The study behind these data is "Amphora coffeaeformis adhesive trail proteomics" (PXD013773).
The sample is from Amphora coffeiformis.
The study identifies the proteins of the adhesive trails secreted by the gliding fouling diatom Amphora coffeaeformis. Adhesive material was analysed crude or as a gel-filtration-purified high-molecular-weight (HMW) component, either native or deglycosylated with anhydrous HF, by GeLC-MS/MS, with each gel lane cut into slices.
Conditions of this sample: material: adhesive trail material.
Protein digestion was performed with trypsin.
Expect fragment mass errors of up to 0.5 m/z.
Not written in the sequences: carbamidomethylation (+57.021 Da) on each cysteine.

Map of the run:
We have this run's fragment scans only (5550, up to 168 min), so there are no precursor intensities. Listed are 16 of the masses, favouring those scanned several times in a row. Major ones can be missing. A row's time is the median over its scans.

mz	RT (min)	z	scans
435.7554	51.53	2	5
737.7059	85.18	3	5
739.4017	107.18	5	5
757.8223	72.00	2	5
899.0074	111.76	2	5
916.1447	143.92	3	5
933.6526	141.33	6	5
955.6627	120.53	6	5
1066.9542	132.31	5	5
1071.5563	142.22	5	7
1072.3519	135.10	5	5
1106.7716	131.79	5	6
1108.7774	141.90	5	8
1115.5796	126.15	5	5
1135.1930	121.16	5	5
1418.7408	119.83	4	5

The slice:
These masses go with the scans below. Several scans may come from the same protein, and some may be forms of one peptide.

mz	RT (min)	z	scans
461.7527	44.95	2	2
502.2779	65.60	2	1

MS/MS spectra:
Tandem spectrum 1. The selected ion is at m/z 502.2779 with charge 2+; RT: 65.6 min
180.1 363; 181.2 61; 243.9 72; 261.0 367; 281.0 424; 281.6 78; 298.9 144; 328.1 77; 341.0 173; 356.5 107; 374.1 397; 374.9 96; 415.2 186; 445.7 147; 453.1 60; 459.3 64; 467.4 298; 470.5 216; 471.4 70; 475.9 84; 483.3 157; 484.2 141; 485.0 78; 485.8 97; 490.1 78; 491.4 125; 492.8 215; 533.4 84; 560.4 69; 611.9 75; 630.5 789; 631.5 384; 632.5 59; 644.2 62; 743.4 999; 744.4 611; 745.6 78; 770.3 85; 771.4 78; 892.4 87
Sequences that fit:
  LM[+15.9949]LPGELSK | confident
Protein: Histone H2B (ACOF00016_LOCUS1373, A0A6S8JC38)
Annotated peaks:
261.0 b2
374.1 b3
445.7 y8++
453.1 b4-H2O
459.3 y4-NH3
533.4 y5
630.5 y6
631.5 y6 13C
743.4 y7
744.4 y7 13C
770.3 b7

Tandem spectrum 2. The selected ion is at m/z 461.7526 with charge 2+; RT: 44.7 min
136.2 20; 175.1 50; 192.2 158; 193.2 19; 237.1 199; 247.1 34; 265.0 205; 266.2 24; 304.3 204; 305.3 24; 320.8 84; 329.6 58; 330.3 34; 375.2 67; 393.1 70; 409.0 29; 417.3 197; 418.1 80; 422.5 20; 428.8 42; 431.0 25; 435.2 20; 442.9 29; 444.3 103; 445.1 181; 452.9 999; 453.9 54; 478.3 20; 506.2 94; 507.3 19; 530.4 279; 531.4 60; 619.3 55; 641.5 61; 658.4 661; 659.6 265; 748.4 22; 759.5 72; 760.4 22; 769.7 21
Sequences that fit:
  ASFSILER | fairly confident
Protein: START domain-containing protein (ACOF00016_LOCUS5634, A0A7S3L5S8)
Annotated peaks:
175.1 y1
304.3 y2
375.2 b4-H2O
393.1 b4
417.3 y3
452.9 parent-H2O++
506.2 b5
507.3 b5 13C
530.4 y4
531.4 y4 13C
619.3 b6
748.4 b7

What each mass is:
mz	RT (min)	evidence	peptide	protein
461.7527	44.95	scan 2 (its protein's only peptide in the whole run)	ASFSILER	START domain-containing protein (A0A7S3L5S8) (rests on one peptide)
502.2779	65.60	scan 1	LM[+15.9949]LPGELSK	Histone H2B (A0A6S8JC38)